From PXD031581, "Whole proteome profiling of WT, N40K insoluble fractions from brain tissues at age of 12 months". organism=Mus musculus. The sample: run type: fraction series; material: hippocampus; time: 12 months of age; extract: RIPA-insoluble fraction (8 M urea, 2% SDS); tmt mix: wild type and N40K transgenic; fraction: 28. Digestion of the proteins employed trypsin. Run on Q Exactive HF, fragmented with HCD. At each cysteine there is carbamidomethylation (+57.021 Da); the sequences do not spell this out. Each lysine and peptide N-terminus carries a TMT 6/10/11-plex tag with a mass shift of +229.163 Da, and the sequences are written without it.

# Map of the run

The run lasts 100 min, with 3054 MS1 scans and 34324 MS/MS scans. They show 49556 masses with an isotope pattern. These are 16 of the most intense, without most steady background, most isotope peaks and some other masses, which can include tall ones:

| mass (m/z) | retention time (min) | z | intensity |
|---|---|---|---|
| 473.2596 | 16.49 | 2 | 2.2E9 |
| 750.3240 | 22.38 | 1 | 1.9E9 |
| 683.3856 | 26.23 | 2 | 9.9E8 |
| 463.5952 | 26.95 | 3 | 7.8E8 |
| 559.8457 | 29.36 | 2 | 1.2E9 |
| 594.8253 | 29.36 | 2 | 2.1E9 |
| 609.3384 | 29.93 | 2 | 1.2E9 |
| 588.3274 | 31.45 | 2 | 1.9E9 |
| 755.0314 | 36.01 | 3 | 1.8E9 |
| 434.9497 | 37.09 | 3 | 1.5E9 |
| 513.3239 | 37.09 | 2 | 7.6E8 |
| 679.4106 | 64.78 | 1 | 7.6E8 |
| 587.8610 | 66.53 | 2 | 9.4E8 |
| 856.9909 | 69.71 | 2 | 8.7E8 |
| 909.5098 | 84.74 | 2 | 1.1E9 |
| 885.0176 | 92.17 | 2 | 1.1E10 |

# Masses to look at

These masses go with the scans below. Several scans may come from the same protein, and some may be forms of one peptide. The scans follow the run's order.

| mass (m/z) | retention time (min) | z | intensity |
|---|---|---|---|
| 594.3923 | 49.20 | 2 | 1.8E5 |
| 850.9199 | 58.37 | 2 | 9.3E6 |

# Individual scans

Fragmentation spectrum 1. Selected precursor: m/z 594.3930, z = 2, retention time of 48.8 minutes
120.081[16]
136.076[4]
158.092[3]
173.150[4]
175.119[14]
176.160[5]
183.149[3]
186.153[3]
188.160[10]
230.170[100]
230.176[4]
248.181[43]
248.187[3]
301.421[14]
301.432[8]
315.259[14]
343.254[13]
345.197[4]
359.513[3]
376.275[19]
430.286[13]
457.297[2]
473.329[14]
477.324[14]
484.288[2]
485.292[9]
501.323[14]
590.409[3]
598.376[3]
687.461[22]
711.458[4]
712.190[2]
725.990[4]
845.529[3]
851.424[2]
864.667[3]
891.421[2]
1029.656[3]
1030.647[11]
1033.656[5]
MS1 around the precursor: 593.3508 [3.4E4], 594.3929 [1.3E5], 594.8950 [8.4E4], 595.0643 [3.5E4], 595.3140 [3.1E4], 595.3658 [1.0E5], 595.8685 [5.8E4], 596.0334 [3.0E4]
Proposed peptide: ISAPLTK
Reliability: 0.99
Source protein: Flotillin-2 (Flot2, Q60634)
Peaks accounted for: {"y1": 376.275, "y2": 477.324, "y3": 590.409, "y4": 687.461, "y6": 845.529, "b1": 343.254, "b2": 430.286, "b3": 501.323, "b4": 598.376, "b5": 711.458, "a1": 315.259, "a3": 473.329, "tag ion": 230.170}

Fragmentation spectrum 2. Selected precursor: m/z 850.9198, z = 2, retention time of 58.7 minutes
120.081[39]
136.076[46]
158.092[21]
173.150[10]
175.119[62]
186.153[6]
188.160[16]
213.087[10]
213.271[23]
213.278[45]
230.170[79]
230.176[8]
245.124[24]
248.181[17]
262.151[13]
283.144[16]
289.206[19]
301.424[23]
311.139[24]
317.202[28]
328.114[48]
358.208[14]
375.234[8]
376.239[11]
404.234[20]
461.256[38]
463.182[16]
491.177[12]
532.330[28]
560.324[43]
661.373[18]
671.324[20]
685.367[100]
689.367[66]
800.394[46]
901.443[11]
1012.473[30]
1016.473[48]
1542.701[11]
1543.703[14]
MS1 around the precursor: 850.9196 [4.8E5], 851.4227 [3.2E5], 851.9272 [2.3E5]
Proposed peptide: SSGVEPDDYFLSR
Reliability: 0.99
Source protein: Nuclease EXOG, mitochondrial (Exog, Q8C163)
Peaks accounted for: {"y1": 175.119, "y2": 262.151, "y3": 375.234, "y5": 685.367, "y6": 800.394, "y8": 1012.473, "b1": 317.202, "b2": 404.234, "b3": 461.256, "b4": 560.324, "b5": 689.367, "b7": 901.443, "b8": 1016.473, "y1-NH3": 158.092, "y2-NH3": 245.124, "y3-NH3": 358.208, "a1": 289.206, "a2": 376.239, "a4": 532.330, "a5": 661.373, "int. PD": 213.087, "int. YF-CO": 283.144, "int. YF": 311.139, "int. PDD": 328.114, "int. PDDY": 491.177, "immonium F": 120.081, "immonium Y": 136.076, "tag ion": 230.170}

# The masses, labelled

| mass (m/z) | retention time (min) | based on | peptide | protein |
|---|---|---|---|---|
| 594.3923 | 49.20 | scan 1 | ISAPLTK | Flot2 |
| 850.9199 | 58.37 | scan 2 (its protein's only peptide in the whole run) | SSGVEPDDYFLSR | Exog (rests on one peptide) |